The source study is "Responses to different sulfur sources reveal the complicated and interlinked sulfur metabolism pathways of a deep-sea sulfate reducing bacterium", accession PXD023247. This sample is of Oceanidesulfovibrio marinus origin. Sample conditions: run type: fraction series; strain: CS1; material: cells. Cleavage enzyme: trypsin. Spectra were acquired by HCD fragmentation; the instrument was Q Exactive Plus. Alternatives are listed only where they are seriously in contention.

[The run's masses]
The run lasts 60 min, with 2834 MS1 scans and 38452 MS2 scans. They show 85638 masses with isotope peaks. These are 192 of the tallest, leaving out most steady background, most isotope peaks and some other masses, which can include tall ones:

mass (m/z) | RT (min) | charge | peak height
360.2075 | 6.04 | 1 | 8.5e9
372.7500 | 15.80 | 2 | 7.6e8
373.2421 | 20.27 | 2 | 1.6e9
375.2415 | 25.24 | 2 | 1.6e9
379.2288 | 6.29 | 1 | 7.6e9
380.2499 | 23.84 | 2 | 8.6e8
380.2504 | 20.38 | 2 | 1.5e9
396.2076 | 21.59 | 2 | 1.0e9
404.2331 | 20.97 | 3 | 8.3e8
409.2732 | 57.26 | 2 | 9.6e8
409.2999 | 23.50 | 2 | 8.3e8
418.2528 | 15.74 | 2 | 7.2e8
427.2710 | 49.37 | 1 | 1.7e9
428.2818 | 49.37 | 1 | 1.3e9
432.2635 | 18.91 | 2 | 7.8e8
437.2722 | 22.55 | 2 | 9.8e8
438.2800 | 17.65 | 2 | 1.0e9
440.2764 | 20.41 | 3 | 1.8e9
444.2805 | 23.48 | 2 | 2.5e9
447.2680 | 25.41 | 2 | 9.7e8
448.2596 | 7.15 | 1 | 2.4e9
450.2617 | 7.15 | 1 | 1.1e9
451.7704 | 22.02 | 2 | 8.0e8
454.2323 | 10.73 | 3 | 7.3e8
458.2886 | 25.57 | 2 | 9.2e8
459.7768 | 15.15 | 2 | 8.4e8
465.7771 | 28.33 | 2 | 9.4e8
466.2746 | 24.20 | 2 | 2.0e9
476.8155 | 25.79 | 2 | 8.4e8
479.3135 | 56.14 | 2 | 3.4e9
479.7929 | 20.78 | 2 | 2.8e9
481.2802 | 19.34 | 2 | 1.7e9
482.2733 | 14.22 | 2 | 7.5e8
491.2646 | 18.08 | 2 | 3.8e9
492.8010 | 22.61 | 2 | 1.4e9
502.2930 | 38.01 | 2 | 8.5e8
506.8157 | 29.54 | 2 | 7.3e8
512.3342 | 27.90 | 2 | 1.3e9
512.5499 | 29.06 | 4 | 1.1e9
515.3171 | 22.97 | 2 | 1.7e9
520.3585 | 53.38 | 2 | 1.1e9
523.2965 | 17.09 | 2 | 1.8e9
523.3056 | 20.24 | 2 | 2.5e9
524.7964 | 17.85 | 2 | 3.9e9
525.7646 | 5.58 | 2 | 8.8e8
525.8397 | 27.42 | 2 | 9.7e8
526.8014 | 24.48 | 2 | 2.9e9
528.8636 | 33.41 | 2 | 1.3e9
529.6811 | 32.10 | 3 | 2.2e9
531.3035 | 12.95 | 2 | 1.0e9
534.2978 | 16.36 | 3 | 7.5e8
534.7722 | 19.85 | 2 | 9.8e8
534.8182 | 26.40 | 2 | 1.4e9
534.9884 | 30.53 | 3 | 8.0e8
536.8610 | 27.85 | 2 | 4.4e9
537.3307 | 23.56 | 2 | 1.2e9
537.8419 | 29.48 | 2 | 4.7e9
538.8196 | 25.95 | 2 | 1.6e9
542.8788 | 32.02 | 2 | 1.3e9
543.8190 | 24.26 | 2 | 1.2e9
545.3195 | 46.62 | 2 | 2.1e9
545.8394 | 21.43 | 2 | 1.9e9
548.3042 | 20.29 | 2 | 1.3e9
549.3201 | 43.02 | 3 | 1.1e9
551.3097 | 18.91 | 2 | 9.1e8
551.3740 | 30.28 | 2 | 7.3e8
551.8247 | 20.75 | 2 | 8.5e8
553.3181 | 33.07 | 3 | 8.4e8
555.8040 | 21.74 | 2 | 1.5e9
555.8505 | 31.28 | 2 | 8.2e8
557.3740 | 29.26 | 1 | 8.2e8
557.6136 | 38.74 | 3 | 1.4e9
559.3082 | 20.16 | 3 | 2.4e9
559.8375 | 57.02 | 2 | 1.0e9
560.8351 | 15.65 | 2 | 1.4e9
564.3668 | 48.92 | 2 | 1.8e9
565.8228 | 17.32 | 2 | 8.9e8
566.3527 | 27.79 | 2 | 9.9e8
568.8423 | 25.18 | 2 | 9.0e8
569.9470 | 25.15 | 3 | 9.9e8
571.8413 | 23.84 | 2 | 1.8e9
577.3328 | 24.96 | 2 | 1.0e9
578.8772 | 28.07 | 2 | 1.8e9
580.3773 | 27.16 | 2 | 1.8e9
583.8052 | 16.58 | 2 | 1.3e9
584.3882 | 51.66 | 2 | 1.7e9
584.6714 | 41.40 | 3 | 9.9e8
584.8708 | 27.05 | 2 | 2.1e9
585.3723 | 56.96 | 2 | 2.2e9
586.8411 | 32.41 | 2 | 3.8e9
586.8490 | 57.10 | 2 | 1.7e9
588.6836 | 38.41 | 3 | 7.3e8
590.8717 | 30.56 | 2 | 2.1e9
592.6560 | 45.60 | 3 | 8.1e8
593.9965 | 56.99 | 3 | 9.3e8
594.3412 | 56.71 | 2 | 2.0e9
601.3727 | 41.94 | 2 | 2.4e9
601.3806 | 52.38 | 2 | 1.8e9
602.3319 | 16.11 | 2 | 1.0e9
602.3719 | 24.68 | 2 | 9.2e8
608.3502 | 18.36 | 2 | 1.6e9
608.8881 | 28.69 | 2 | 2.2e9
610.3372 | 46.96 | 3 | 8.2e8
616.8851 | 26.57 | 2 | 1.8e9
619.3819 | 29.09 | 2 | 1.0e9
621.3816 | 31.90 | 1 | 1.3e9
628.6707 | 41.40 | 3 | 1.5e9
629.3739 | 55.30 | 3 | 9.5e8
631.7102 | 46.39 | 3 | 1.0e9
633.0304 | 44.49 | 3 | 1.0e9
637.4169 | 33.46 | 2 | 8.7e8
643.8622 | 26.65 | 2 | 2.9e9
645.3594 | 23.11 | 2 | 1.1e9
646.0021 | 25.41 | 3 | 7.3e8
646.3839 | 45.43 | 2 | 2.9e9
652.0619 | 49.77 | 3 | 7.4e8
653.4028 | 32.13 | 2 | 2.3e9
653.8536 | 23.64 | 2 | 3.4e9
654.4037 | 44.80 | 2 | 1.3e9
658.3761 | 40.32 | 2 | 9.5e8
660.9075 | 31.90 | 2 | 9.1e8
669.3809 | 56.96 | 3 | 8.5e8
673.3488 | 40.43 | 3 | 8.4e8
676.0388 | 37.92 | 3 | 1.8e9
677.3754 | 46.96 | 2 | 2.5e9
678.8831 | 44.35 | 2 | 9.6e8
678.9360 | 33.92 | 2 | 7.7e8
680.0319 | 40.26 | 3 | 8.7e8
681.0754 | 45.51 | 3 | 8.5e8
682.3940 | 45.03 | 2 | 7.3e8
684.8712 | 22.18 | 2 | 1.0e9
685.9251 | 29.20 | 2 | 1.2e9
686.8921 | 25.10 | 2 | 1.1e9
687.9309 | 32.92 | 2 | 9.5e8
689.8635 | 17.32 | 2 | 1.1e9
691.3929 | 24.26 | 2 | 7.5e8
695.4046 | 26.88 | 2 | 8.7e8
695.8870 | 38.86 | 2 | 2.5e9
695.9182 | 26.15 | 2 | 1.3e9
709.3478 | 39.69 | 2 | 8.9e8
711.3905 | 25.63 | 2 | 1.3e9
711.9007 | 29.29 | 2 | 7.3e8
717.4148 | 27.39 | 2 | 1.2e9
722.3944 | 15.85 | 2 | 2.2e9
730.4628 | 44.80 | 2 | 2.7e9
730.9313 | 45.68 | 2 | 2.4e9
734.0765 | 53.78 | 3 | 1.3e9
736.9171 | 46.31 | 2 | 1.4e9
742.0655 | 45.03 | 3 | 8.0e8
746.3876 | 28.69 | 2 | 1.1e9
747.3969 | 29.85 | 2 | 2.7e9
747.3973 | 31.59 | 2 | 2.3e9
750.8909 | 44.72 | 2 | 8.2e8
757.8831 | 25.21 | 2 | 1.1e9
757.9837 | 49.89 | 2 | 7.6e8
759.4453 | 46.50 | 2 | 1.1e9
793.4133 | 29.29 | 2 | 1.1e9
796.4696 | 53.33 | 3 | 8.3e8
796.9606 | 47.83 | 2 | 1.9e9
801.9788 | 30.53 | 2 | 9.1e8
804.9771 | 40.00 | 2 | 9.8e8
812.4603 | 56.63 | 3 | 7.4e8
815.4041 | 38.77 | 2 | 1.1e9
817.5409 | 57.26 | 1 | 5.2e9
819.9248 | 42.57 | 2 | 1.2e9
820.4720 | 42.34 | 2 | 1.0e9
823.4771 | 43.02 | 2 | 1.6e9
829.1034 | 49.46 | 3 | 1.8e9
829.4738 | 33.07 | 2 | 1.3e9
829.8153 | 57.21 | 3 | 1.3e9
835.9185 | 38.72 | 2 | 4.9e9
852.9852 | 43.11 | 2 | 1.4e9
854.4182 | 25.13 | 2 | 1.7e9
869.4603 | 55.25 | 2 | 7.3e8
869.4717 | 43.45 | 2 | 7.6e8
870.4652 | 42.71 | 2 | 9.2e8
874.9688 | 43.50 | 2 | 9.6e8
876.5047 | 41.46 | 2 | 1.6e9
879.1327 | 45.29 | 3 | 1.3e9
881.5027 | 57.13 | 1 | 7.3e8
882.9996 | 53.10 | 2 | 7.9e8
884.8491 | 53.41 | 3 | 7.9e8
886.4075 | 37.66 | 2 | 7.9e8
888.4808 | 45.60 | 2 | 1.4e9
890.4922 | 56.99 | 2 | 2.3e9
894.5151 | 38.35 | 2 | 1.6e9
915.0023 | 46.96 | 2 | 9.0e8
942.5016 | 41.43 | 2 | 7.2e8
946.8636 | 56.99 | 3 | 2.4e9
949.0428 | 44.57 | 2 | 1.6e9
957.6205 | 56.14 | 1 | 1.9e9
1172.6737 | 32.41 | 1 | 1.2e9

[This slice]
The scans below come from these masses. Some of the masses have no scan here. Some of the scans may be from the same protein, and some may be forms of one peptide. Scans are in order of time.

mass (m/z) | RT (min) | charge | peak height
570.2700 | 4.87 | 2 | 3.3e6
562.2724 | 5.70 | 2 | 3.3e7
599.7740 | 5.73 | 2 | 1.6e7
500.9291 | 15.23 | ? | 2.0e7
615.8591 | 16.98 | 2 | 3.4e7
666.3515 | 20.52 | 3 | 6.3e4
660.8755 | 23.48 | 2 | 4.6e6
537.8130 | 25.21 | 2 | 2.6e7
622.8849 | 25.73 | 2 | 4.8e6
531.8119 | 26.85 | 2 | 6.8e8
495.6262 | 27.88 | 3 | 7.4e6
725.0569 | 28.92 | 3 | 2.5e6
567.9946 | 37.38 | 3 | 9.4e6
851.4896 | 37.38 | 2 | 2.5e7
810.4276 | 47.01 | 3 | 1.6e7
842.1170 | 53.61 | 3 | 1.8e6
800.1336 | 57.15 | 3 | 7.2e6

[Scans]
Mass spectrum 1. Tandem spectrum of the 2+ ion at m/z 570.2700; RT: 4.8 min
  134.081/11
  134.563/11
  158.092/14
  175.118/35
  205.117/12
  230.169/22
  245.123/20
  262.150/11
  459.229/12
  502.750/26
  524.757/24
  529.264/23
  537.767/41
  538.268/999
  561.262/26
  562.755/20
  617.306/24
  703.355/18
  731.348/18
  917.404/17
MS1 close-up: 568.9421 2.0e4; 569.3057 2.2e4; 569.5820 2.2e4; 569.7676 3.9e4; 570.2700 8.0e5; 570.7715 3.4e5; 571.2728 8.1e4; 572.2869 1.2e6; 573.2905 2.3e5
Peak annotations: 175.12 is y1 +R, 262.15 is y2 +S, 617.31 is b5, 731.35 is b6 +N, 158.09 is y1-NH3, 245.12 is y2-NH3, 459.23 is y4-CH4SO, 703.36 is a6, 538.27 is prec-CH4SO++, 561.26 is prec-H2O++, 230.17 is intact tag
Peptide candidates:
#1 [TMT6plex]-GGGSENM[Oxidation]SR | 0.90
From: Fumarate hydratase (DQK91_19500, A0A6M4XCU9)

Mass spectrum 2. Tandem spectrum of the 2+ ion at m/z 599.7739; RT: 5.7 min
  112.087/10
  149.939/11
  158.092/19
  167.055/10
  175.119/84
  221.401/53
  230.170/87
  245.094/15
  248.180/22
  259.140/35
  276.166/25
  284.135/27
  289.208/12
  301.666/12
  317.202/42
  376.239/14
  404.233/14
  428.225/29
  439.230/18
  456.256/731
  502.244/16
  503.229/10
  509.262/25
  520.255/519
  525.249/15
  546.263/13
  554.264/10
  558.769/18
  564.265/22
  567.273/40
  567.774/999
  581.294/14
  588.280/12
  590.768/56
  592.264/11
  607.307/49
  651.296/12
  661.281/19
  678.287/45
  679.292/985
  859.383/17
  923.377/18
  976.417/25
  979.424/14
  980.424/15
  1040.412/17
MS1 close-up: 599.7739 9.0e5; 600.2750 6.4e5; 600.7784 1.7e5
Peak annotations: 175.12 is y1 +R, 276.17 is y2 +T, 520.26 is y4 +PM[Oxidation], 317.20 is b1 +[TMT6plex]-S, 404.23 is b2 +S, 564.27 is b3 +C[Carbamidomethyl], 679.29 is b4 +D, 923.38 is b6 +PM[Oxidation], 158.09 is y1-NH3, 259.14 is y2-NH3, 456.26 is y4-CH4SO, 502.24 is y4-H2O, 503.23 is y4-NH3, 661.28 is b4-H2O, 859.38 is b6-CH4SO, 289.21 is a1, 376.24 is a2, 651.30 is a4, 567.77 is prec-CH4SO++, 590.77 is prec-H2O++, 245.09 is PM[Oxidation] internal, 112.09 is imm(R-NH3), 230.17 is intact tag
Peptide candidates:
#1 [TMT6plex]-SSC[Carbamidomethyl]DPM[Oxidation]TR | 0.99
From: Fumarate hydratase (DQK91_19500, A0A6M4XCU9)

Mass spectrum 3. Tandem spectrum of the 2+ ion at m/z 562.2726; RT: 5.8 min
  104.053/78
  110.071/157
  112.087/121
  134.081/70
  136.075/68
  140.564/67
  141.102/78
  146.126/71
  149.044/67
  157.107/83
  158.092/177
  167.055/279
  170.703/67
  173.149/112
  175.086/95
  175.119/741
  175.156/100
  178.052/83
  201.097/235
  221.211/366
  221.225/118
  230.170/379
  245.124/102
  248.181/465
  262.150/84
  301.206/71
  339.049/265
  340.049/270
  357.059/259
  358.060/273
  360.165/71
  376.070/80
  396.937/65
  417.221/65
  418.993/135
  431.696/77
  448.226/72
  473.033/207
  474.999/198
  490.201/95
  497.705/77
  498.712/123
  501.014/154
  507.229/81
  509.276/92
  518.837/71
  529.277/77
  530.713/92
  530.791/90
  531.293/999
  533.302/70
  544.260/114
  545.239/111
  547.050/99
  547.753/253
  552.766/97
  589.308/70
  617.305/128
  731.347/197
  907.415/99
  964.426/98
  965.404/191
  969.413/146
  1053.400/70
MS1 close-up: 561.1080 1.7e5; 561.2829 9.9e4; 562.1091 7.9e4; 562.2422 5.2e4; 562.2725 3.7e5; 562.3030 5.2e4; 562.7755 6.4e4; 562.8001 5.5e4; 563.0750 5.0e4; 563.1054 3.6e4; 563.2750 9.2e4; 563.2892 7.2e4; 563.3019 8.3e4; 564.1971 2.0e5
Relative to scan 1, this peptide measures about 15.99 Da lighter. Shared peaks include scan 1's b5, b6, y1 and y2.
Peak annotations: 175.12 is y1 +R, 262.15 is y2 +S, 507.23 is y4 +NM, 617.31 is b5, 731.35 is b6 +N, 157.11 is y1-H2O, 158.09 is y1-NH3, 245.12 is y2-NH3, 490.20 is y4-NH3, 589.31 is a5, 104.05 is imm(M), 112.09 is imm(R-NH3), 230.17 is intact tag
Peptide candidates:
#1 [TMT6plex]-GGGSENMSR | 0.95
From: Fumarate hydratase (DQK91_19500, A0A6M4XCU9)

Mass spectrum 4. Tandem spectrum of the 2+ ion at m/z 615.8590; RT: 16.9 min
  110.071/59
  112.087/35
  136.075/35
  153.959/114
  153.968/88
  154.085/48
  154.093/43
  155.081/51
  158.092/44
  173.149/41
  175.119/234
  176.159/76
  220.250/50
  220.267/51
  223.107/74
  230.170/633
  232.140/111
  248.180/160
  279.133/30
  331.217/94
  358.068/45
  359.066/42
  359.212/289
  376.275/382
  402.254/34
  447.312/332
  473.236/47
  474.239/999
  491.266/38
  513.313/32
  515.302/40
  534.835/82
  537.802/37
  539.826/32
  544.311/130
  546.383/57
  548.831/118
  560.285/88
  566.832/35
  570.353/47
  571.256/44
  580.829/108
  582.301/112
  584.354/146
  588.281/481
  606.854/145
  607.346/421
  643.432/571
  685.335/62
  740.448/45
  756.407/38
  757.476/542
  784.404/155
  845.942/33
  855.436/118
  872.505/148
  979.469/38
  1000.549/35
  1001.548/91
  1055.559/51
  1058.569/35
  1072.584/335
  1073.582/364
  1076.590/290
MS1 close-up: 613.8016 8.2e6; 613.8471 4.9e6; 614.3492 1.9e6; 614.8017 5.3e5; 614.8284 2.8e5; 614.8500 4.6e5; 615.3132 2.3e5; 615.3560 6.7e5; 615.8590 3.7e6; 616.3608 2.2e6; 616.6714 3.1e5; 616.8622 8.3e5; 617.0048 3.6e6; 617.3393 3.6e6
Peak annotations: 376.28 is y1 +K[TMT6plex], 447.31 is y2 +A, 546.38 is y3 +V, 643.43 is y4 +P, 757.48 is y5 +N, 872.51 is y6 +D, 359.21 is b1 +[TMT6plex]-E, 474.24 is b2 +D, 588.28 is b3 +N, 685.34 is b4 +P, 784.40 is b5 +V, 855.44 is b6 +A, 740.45 is y5-NH3, 571.26 is b3-NH3, 331.22 is a1, 560.29 is a3, 756.41 is a5, 606.85 is prec-H2O++, 607.35 is prec-NH3++, 230.17 is intact tag
Peptide candidates:
#1 [TMT6plex]-EDNPVAK[TMT6plex] | 0.99
From: Fumarate hydratase (DQK91_19500, A0A6M4XCU9)

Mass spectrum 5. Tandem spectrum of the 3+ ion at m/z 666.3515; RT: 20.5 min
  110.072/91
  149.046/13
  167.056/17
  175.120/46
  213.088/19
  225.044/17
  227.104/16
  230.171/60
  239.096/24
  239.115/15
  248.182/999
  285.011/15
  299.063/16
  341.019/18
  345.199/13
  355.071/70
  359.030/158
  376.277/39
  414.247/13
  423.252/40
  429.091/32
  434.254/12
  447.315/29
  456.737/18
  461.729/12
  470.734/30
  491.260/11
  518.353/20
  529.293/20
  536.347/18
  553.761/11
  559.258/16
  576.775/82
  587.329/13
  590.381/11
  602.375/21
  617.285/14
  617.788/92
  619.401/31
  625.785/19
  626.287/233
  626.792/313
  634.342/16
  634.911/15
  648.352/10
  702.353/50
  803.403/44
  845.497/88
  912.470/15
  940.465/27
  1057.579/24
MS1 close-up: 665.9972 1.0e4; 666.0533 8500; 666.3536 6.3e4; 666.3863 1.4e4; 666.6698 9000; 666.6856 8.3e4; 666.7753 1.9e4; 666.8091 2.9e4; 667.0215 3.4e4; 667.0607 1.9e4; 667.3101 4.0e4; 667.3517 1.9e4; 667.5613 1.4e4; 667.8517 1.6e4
Peak annotations: 376.28 is y1 +K[TMT6plex], 447.32 is y2 +A, 518.35 is y3 +A, 619.40 is y4 +T, 845.50 is y6 +PE, 423.25 is y6++, 1057.58 is y8 +PD, 529.29 is y8++, 648.35 is y10++ +TH, 587.33 is b3 +[TMT6plex]-ELD, 702.35 is b4 +D, 803.40 is b5 +T, 940.47 is b6 +H, 470.73 is b6++, 576.78 is b8++ +PD, 602.38 is y4-NH3, 414.25 is y6-H2O++, 461.73 is b6-H2O++, 912.47 is a6, 110.07 is imm(H), 230.17 is intact tag
Peptide candidates:
#1 [TMT6plex]-ELDDTHPDPETAAK[TMT6plex] | 0.90
From: Fumarate hydratase (DQK91_19500, A0A6M4XCU9)

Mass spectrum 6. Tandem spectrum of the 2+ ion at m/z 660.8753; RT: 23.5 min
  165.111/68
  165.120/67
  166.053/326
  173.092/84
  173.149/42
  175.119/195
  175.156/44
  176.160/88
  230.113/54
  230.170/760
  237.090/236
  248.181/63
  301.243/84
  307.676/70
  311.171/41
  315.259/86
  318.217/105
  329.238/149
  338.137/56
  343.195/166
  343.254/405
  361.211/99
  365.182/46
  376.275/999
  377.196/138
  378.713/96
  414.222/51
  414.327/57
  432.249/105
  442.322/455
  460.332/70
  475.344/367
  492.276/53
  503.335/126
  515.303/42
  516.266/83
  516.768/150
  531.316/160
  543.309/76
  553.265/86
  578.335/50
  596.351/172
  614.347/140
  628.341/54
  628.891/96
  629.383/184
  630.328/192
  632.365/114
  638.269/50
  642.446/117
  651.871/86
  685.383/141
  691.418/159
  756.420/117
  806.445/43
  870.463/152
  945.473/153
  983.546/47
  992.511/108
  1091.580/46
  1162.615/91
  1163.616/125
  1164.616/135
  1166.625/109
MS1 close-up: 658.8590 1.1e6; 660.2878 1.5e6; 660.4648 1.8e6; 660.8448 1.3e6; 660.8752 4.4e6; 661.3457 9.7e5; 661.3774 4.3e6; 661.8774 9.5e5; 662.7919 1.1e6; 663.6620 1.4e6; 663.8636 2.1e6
Peak annotations: 376.28 is y1 +K[TMT6plex], 578.34 is y3 +SD, 691.42 is y4 +L, 806.45 is y5 +D, 992.51 is y7 +GE, 329.24 is b1 +[TMT6plex]-V, 515.30 is b3 +GE, 630.33 is b4 +D, 945.47 is b7 +LSD, 301.24 is a1, 651.87 is prec-H2O++, 230.17 is intact tag
Peptide candidates:
#1 [TMT6plex]-VGEDLSDK[TMT6plex] | 0.99
From: Leucine--tRNA ligase (leuS, A0ABX6NDF9)

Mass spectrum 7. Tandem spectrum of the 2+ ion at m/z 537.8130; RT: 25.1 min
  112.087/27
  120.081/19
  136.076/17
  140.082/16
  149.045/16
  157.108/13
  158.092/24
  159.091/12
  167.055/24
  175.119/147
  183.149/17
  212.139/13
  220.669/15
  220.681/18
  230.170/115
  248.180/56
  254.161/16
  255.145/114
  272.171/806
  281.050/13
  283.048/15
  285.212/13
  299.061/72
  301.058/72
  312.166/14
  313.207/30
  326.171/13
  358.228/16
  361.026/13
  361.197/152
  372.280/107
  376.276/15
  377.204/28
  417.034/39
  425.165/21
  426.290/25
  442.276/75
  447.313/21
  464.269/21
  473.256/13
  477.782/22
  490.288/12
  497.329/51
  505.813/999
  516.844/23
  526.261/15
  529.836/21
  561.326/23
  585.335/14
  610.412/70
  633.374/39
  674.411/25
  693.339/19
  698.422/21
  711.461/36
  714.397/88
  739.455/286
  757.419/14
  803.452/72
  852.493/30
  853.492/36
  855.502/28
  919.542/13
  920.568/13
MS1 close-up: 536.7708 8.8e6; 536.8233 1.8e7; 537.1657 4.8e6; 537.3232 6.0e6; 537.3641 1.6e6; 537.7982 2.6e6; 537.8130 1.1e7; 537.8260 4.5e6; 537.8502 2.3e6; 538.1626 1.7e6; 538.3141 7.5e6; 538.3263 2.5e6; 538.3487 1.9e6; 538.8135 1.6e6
Peak annotations: 175.12 is y1 +R, 272.17 is y2 +P, 585.34 is y5 +ALE, 698.42 is y6 +I, 377.20 is b1 +[TMT6plex]-M[Oxidation], 490.29 is b2 +I, 561.33 is b3 +A, 674.41 is b4 +L, 803.45 is b5 +E, 157.11 is y1-H2O, 158.09 is y1-NH3, 254.16 is y2-H2O, 255.15 is y2-NH3, 426.29 is b2-CH4SO, 497.33 is b3-CH4SO, 610.41 is b4-CH4SO, 739.46 is b5-CH4SO, 505.81 is prec-CH4SO++, 112.09 is imm(R-NH3), 230.17 is intact tag
Peptide candidates:
#1 [TMT6plex]-M[Oxidation]IALEPR | 0.99
From: cysteine synthase (E8L03_09290, A0ABX6NFW0)

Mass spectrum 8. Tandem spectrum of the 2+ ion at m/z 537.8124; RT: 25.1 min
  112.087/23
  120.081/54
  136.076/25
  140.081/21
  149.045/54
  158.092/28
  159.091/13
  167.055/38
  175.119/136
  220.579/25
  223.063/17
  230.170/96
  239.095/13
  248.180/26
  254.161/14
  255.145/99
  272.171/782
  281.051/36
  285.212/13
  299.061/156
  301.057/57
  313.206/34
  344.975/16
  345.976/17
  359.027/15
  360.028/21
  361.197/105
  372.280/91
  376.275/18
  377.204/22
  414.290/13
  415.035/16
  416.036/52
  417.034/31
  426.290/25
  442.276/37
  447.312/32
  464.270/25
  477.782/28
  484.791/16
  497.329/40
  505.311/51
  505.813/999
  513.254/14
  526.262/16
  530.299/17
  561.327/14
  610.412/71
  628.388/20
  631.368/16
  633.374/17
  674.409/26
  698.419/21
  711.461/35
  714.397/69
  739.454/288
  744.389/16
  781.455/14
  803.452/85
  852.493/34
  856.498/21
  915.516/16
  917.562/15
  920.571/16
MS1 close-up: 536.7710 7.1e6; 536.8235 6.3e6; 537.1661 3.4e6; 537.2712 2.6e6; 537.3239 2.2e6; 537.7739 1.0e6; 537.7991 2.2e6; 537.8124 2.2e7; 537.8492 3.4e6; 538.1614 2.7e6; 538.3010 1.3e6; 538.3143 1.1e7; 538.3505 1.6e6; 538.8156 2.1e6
Same precursor as scan 7 and at about the same time. Shared peaks include that scan's b1, b3, b4, b5, y1, y2 and y6.
Peak annotations: 175.12 is y1 +R, 272.17 is y2 +P, 698.42 is y6, 377.20 is b1 +[TMT6plex]-M[Oxidation], 561.33 is b3 +IA, 674.41 is b4 +L, 803.45 is b5 +E, 158.09 is y1-NH3, 254.16 is y2-H2O, 255.15 is y2-NH3, 426.29 is b2-CH4SO, 497.33 is b3-CH4SO, 610.41 is b4-CH4SO, 739.45 is b5-CH4SO, 505.81 is prec-CH4SO++, 112.09 is imm(R-NH3), 230.17 is intact tag
Peptide candidates:
#1 [TMT6plex]-M[Oxidation]IALEPR | 0.99
From: cysteine synthase (E8L03_09290, A0ABX6NFW0)

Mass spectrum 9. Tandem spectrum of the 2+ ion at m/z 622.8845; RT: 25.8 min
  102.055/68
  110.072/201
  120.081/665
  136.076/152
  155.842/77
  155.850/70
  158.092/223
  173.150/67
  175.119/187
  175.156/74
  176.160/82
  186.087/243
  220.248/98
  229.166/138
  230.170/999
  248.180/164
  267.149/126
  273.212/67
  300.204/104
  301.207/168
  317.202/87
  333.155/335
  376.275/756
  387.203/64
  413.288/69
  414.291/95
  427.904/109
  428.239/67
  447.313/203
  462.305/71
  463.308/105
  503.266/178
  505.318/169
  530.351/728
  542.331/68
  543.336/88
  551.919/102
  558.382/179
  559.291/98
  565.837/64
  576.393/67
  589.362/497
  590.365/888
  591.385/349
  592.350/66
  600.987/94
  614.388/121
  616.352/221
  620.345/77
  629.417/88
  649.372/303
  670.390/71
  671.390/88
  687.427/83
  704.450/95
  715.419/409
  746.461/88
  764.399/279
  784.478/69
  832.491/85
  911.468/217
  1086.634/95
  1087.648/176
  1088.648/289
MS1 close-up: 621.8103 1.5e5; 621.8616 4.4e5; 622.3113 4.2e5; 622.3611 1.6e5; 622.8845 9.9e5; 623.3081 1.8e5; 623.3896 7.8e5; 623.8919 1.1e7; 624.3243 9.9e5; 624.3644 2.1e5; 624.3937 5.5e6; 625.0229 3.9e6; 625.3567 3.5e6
Peak annotations: 376.28 is y1 +K[TMT6plex], 530.35 is y3 +PG, 629.42 is y4 +V, 317.20 is b1 +[TMT6plex]-S, 503.27 is b3 +GE, 616.35 is b4 +L, 715.42 is b5 +V, 687.43 is a5, 102.06 is imm(E), 230.17 is intact tag
Peptide candidates:
#1 [TMT6plex]-SGELVPGK[TMT6plex] | 0.99
From: cysteine synthase (E8L03_09290, A0ABX6NFW0)

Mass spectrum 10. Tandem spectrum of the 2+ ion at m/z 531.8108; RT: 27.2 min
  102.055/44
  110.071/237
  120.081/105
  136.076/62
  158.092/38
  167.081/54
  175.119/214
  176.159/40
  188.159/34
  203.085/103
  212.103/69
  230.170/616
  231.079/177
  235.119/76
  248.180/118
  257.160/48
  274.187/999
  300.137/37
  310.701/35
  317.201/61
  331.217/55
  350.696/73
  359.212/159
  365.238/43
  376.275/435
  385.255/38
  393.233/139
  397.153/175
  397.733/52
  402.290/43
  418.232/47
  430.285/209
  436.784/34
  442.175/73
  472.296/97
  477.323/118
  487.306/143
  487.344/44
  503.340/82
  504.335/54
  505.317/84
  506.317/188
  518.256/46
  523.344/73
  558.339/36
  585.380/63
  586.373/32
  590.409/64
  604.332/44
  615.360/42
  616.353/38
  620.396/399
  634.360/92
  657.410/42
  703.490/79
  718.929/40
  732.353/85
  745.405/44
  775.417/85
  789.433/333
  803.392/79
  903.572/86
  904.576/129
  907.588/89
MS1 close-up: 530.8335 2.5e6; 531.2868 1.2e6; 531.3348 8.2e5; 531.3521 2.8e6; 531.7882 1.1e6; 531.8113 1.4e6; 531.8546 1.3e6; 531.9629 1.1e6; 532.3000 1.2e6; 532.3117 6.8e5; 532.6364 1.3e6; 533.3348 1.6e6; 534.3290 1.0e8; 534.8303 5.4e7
Peak annotations: 175.12 is y1 +R, 274.19 is y2 +V, 393.23 is b1 +[TMT6plex]-Y, 506.32 is b2 +L, 789.43 is b5 +PAD, 158.09 is y1-NH3, 257.16 is y2-NH3, 365.24 is a1, 136.08 is imm(Y), 230.17 is intact tag
Peptide candidates:
#1 [TMT6plex]-YLPADVR | 0.95
From: Fumarate hydratase (DQK91_19500, A0A6M4XCU9)

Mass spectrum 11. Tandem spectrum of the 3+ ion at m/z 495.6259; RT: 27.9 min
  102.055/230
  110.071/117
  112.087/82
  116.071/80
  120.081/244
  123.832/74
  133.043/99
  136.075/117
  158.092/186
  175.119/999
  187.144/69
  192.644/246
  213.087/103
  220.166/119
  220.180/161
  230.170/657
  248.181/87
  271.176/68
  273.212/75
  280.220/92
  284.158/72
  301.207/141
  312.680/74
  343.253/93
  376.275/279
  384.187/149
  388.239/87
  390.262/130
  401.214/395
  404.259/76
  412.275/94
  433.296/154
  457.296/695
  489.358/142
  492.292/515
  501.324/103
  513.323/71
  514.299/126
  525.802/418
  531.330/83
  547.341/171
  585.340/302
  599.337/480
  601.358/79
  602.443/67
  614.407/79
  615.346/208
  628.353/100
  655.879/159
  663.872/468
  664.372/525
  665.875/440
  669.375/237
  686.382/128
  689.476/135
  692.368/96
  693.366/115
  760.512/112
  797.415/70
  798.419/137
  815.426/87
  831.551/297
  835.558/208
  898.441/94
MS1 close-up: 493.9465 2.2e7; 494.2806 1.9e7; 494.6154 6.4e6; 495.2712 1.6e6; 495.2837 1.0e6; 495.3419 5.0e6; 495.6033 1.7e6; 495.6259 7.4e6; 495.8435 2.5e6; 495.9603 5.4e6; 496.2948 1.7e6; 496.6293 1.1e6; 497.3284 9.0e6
Peak annotations: 175.12 is y1 +R, 492.29 is y4 +GFL, 898.44 is y8, 404.26 is b3++ +[TMT6plex]-K[TMT6plex]GY, 525.80 is b6++ +ADG, 599.34 is b7++ +F, 655.88 is b8++ +L, 158.09 is y1-NH3, 271.18 is y2-NH3, 112.09 is imm(R-NH3), 120.08 is imm(F), 136.08 is imm(Y), 230.17 is intact tag
Peptide candidates:
#1 [TMT6plex]-K[TMT6plex]GYADGFLR | 0.99
From: Fumarate hydratase (DQK91_19500, A0A6M4XCU9)

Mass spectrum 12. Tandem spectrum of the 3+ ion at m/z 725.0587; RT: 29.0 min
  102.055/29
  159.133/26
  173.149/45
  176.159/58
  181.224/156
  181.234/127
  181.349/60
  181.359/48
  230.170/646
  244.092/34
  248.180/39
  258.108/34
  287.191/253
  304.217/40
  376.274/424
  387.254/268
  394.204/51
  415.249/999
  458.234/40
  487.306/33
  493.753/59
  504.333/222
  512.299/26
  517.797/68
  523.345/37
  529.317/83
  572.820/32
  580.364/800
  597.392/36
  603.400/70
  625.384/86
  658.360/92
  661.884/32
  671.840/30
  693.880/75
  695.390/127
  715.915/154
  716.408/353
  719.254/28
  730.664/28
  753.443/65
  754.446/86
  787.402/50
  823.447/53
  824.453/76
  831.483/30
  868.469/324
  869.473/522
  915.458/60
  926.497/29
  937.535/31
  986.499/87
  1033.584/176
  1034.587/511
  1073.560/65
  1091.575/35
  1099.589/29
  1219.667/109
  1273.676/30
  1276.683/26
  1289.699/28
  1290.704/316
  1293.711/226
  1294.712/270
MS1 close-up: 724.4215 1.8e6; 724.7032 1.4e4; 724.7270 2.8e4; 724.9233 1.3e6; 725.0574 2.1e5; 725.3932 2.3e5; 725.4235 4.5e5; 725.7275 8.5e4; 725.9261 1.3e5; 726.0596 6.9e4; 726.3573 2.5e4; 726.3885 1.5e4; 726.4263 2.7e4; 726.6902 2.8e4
Peak annotations: 376.27 is y1 +K[TMT6plex], 504.33 is y2 +Q, 603.40 is y3 +V, 831.48 is y5 +NN, 693.88 is y10++, 529.32 is b3 +[TMT6plex]-DAI, 658.36 is b4 +E, 787.40 is b5 +E, 915.46 is b6 +Q, 986.50 is b7 +A, 1099.59 is b8 +L, 487.31 is y2-NH3, 102.06 is imm(E), 230.17 is intact tag
Peptide candidates:
#1 [TMT6plex]-DAIEEQALNENNVQK[TMT6plex] | 0.90
From: Leucine--tRNA ligase (leuS, A0ABX6NDF9)
Apparently also in the isolation window: [TMT6plex]-GQPLQDGFK[TMT6plex], 2+, precursor 724.42. Ions: 415.25 is b2, 512.30 is b3, 523.35 is y2, 580.36 is y3, 625.38 is b4, 695.39 is y4, 753.44 is b5, 823.45 is y5, 868.47 is b6, 1033.58 is y7

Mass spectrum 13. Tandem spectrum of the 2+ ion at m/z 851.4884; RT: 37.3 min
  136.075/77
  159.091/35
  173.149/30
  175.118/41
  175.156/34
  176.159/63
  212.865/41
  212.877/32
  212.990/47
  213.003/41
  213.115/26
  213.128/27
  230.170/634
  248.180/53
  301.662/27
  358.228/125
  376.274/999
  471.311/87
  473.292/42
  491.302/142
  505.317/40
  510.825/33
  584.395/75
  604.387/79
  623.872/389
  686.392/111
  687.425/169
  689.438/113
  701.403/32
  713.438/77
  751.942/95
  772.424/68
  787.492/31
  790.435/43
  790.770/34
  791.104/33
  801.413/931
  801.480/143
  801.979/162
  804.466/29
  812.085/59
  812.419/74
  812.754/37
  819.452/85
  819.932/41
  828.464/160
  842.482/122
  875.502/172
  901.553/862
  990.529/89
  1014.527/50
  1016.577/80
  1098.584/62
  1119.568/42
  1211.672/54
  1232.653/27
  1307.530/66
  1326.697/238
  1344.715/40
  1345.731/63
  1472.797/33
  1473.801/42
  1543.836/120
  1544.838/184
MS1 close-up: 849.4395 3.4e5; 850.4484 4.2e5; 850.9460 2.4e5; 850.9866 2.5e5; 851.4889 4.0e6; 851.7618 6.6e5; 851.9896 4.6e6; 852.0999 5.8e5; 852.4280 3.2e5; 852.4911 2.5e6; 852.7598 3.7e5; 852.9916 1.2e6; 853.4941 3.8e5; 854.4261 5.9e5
Peak annotations: 376.27 is y1 +K[TMT6plex], 505.32 is y2 +E, 689.44 is y4 +LA, 804.47 is y5 +D, 875.50 is y6 +A, 358.23 is b1 +[TMT6plex]-Q, 471.31 is b2 +L, 584.40 is b3 +L, 713.44 is b4 +E, 1326.70 is b10, 842.48 is prec-H2O++, 230.17 is intact tag
Peptide candidates:
#1 [TMT6plex]-QLLENADLAEK[TMT6plex] | 0.90
From: Fumarate hydratase (DQK91_19500, A0A6M4XCU9)

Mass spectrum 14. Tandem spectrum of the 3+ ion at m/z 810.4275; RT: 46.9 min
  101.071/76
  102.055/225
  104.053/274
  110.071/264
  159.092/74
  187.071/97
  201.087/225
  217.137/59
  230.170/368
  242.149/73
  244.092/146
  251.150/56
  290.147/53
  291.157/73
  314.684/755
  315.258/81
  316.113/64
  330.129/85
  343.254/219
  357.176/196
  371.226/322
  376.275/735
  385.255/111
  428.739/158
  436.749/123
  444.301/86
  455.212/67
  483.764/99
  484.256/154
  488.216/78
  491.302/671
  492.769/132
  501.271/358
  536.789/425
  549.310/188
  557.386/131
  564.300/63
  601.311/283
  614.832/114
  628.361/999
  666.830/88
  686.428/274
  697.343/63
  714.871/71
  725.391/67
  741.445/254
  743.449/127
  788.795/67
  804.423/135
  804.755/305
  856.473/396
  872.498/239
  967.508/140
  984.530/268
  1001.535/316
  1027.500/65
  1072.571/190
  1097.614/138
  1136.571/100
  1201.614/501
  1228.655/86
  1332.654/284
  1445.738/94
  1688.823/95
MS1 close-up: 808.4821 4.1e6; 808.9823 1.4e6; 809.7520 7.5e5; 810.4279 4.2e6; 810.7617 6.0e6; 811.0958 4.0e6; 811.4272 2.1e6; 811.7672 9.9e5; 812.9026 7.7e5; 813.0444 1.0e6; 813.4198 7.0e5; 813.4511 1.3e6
Peak annotations: 376.28 is y1 +K[TMT6plex], 491.30 is y2 +D, 628.36 is y3 +H, 314.68 is y3++, 741.45 is y4 +I, 371.23 is y4++, 856.47 is y5 +D, 428.74 is y5++, 984.53 is y6 +Q, 492.77 is y6++, 1097.61 is y7 +L, 549.31 is y7++, 1228.66 is y8 +M, 614.83 is y8++, 714.87 is y10++ +AE, 343.25 is b1 +[TMT6plex]-L, 444.30 is b2 +T, 557.39 is b3 +L, 686.43 is b4 +E, 743.45 is b5 +G, 872.50 is b6 +E, 1001.54 is b7 +E, 1072.57 is b8 +A, 1201.61 is b9 +E, 1332.65 is b10 +M, 1445.74 is b11 +L, 1688.82 is b13 +QD, 1027.50 is b16++ +IHD, 967.51 is y6-NH3, 483.76 is y6-H2O++, 484.26 is y6-NH3++, 315.26 is a1, 804.42 is prec-H2O+++, 804.76 is prec-NH3+++, 187.07 is EG internal, 201.09 is EA internal, 242.15 is LQ internal, 244.09 is QD internal, 251.15 is IH internal, 316.11 is EGE internal, 330.13 is EEA internal, 357.18 is LQD internal, 488.22 is MLQD internal, 101.07 is imm(Q), 102.06 is imm(E), 104.05 is imm(M), 110.07 is imm(H), 230.17 is intact tag
Peptide candidates:
#1 [TMT6plex]-LTLEGEEAEMLQDIHDK[TMT6plex] | 0.99
From: histidine kinase (DQK91_11660, A0A6P1ZGB9)

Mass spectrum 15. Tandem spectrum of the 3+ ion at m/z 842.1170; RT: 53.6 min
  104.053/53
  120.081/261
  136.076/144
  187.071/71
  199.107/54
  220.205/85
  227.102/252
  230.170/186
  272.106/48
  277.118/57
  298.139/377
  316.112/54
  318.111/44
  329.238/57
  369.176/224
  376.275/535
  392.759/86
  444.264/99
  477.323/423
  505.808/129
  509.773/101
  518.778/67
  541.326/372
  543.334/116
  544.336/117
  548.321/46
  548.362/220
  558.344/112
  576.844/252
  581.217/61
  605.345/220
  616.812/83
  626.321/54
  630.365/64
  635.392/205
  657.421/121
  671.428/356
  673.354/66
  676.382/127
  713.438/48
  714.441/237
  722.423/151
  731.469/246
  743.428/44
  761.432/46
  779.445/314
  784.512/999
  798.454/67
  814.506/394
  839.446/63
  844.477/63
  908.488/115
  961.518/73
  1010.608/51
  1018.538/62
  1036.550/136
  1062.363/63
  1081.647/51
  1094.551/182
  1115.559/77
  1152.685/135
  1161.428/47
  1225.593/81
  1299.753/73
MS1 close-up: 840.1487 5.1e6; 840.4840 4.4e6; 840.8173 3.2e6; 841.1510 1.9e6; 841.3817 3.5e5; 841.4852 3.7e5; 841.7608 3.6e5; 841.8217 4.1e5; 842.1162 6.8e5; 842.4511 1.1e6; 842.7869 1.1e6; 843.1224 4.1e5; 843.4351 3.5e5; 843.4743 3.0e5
Peak annotations: 376.28 is y1 +K[TMT6plex], 477.32 is y2 +T, 548.36 is y3 +A, 635.39 is y4 +S, 722.42 is y5 +S, 779.45 is y6 +G, 908.49 is y7 +E, 1094.55 is y9 +GE, 1225.59 is y10 +M, 558.34 is b4, 671.43 is b5 +I, 784.51 is b6 +L, 1010.61 is b8 +PE, 1081.65 is b9 +A, 1152.69 is b10 +A, 1299.75 is b11 +F, 761.43 is y6-H2O, 187.07 is GE internal, 199.11 is PE-CO internal, 227.10 is PE internal, 298.14 is PEA internal, 316.11 is GEE internal, 318.11 is MGE internal, 369.18 is PEAA internal, 104.05 is imm(M), 120.08 is imm(F), 230.17 is intact tag
Peptide candidates:
#1 [TMT6plex]-SLGAILPEAAFMGEEGSSATK[TMT6plex] | 0.99
From: Inositol-1-monophosphatase (E8L03_03910, A0ABX6NMF6)

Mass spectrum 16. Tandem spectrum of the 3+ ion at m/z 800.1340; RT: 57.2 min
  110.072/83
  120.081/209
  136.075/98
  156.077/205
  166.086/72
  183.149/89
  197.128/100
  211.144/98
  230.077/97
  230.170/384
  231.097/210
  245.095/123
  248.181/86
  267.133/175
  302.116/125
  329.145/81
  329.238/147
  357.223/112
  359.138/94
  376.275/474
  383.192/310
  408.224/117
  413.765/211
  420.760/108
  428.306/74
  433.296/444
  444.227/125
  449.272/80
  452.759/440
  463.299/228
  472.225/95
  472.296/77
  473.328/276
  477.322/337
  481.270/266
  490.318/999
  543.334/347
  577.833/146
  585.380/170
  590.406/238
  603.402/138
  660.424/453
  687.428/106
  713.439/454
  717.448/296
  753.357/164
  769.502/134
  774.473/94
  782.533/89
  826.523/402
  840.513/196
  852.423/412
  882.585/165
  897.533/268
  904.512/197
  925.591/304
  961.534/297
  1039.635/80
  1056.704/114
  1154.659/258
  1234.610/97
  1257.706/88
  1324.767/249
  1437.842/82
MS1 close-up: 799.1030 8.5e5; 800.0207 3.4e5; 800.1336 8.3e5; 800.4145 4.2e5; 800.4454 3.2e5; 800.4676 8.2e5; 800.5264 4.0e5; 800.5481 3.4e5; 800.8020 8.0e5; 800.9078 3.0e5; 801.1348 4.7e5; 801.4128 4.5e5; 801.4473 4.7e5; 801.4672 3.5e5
Peak annotations: 376.28 is y1 +K[TMT6plex], 433.30 is y2 +G, 490.32 is y3 +G, 603.40 is y4 +L, 660.42 is y5 +G, 904.51 is y7 +PM[Oxidation], 452.76 is y7++, 961.53 is y8 +G, 481.27 is y8++, 472.30 is b2 +[TMT6plex]-EL, 585.38 is b3 +L, 713.44 is b4 +Q, 826.52 is b5 +L, 925.59 is b6 +V, 1039.64 is b7 +N, 1154.66 is b8 +D, 1324.77 is b10 +LG, 1437.84 is b11 +I, 840.51 is y7-CH4SO, 420.76 is y7-CH4SO++, 897.53 is y8-CH4SO, 449.27 is y8-CH4SO++, 230.08 is ND internal, 245.10 is PM[Oxidation] internal, 302.12 is GPM[Oxidation] internal, 329.15 is VND internal, 359.14 is GPM[Oxidation]G internal, 472.23 is PM[Oxidation]GLG internal, 230.17 is intact tag
Peptide candidates:
#1 [TMT6plex]-ELLQLVNDLGIGPM[Oxidation]GLGGK[TMT6plex] | 0.99
From: Fumarate hydratase (DQK91_19500, A0A6M4XCU9)

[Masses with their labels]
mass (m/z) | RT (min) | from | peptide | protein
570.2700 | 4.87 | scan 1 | [TMT6plex]-GGGSENM[Oxidation]SR | Fumarate hydratase (A0A6M4XCU9)
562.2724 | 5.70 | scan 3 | [TMT6plex]-GGGSENMSR | Fumarate hydratase (A0A6M4XCU9)
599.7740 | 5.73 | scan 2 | [TMT6plex]-SSC[Carbamidomethyl]DPM[Oxidation]TR | Fumarate hydratase (A0A6M4XCU9)
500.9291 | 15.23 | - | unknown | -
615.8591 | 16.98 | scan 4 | [TMT6plex]-EDNPVAK[TMT6plex] | Fumarate hydratase (A0A6M4XCU9)
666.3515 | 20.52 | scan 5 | [TMT6plex]-ELDDTHPDPETAAK[TMT6plex] | Fumarate hydratase (A0A6M4XCU9)
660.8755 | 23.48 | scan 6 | [TMT6plex]-VGEDLSDK[TMT6plex] | leuS
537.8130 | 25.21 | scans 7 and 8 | [TMT6plex]-M[Oxidation]IALEPR | cysteine synthase (A0ABX6NFW0)
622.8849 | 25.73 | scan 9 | [TMT6plex]-SGELVPGK[TMT6plex] | cysteine synthase (A0ABX6NFW0)
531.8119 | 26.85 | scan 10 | [TMT6plex]-YLPADVR | Fumarate hydratase (A0A6M4XCU9)
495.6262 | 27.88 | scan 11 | [TMT6plex]-K[TMT6plex]GYADGFLR | Fumarate hydratase (A0A6M4XCU9)
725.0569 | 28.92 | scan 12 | [TMT6plex]-DAIEEQALNENNVQK[TMT6plex] | leuS
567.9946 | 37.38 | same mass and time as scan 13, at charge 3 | [TMT6plex]-QLLENADLAEK[TMT6plex] | Fumarate hydratase (A0A6M4XCU9)
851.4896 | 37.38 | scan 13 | [TMT6plex]-QLLENADLAEK[TMT6plex] | Fumarate hydratase (A0A6M4XCU9)
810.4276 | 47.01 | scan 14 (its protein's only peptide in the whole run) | [TMT6plex]-LTLEGEEAEMLQDIHDK[TMT6plex] | histidine kinase (A0A6P1ZGB9) (rests on one peptide)
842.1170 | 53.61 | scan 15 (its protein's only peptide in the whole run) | [TMT6plex]-SLGAILPEAAFMGEEGSSATK[TMT6plex] | Inositol-1-monophosphatase (A0ABX6NMF6) (rests on one peptide)
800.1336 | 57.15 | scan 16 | [TMT6plex]-ELLQLVNDLGIGPM[Oxidation]GLGGK[TMT6plex] | Fumarate hydratase (A0A6M4XCU9)

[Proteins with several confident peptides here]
- Scans 1, 2, 3, 4, 5, 10, 11, 13 and 16: 8 peptides of Fumarate hydratase (DQK91_19500, A0A6M4XCU9). These scans cover residues 23-29, 39-45, 50-60, 98-106, 108-115, 144-152, 208-221 and 224-242 of its 278 residues.
- Scans 6 and 12: 2 peptides of Leucine--tRNA ligase (leuS, A0ABX6NDF9). These scans cover residues 685-692 and 799-813 of its 836 residues.
- Scans 7, 8 and 9: 2 peptides of cysteine synthase (E8L03_09290, A0ABX6NFW0). These scans cover residues 60-67 and 202-208 of its 770 residues.